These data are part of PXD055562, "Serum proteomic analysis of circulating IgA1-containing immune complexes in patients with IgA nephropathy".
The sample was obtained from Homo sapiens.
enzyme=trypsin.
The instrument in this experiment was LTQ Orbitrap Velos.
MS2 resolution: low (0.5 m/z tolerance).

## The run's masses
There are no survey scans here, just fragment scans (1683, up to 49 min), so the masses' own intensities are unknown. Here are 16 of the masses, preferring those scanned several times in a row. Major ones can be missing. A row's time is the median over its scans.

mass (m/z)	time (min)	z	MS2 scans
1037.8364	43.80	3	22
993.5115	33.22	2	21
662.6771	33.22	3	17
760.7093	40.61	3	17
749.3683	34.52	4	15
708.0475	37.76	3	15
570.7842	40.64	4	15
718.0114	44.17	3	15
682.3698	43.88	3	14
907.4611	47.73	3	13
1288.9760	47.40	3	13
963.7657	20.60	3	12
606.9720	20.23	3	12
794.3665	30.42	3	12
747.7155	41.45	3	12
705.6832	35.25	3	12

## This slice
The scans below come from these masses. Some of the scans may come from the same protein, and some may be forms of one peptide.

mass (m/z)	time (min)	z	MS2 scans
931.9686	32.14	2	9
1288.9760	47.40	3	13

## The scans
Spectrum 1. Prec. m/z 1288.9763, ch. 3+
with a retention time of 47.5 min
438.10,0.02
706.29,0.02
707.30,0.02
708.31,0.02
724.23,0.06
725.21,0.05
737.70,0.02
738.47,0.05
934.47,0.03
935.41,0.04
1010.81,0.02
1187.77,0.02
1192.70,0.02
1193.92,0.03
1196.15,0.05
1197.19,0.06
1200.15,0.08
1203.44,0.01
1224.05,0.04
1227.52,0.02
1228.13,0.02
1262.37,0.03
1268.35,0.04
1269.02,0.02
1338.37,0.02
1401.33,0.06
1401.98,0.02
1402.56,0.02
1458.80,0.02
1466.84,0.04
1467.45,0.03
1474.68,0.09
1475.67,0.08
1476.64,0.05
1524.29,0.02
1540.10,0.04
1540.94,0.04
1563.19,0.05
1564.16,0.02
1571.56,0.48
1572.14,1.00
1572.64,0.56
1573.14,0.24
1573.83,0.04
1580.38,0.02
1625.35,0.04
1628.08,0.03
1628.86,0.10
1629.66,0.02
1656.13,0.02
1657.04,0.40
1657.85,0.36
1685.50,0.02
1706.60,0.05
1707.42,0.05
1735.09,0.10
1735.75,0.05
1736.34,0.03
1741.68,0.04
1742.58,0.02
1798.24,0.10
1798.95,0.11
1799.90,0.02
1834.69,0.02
Best match: VVAQGVGIPEDSIFTM(ox)ADRGECVPGEQEPEPILIPR (fairly confident, 90%)
Annotated peaks:
1571.56 y28++
1798.24 y33++
1474.68 y13
1475.67 y13 isotope
1196.15 b23++
934.47 y8

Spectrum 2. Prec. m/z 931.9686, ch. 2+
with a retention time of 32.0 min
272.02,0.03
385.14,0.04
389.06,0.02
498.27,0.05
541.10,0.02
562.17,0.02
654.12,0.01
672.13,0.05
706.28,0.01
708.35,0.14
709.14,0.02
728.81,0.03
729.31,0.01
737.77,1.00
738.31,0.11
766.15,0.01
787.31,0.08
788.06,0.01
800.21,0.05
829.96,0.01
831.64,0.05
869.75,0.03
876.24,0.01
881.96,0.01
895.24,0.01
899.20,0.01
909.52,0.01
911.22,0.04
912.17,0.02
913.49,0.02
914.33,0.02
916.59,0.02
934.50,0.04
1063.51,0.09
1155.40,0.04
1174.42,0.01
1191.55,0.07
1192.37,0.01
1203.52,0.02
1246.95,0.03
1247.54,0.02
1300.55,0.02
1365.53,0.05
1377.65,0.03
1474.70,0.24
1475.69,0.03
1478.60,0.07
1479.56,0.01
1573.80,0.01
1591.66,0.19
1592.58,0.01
Best match: GECVPGEQEPEPILIPR (confident, 99%)
Annotated peaks:
737.77 y13++
1474.70 y13
1591.66 b15
708.35 y6
1063.51 y9
787.31 y14++
1191.55 y10
1478.60 b14
800.21 b8
672.13 b7
498.27 y4
1365.53 b13
385.14 y3
1155.40 b11
934.50 y8
911.22 b9-H2O
728.81 y13-H2O++
1475.69 y13 isotope
1377.65 y12
389.06 b4
1592.58 b15 isotope
654.12 b7-H2O
1192.37 y10 isotope
1479.56 b14 isotope

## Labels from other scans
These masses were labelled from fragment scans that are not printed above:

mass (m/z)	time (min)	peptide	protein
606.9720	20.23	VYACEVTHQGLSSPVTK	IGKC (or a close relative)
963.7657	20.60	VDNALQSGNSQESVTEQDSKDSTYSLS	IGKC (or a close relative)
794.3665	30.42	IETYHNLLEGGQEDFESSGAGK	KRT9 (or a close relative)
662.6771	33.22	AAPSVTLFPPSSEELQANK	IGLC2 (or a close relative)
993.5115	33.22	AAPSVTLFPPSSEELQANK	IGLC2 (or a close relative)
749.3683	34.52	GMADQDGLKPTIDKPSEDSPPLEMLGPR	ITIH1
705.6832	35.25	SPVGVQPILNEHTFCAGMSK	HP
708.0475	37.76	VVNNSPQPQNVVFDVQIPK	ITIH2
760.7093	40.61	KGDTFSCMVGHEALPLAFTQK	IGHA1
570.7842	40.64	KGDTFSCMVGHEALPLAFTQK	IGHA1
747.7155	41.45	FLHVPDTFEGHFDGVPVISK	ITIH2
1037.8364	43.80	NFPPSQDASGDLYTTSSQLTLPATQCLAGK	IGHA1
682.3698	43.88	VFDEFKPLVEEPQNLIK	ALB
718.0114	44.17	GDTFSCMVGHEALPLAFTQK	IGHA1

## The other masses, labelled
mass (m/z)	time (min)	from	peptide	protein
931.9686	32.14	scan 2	GECVPGEQEPEPILIPR	AMBP
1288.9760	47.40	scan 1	VVAQGVGIPEDSIFTM(ox)ADRGECVPGEQEPEPILIPR	AMBP
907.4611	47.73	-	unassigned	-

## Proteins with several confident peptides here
- Scans 1 and 2: 2 peptides of Protein AMBP (AMBP, P02760). These scans cover residues 167-202 of its 352 residues.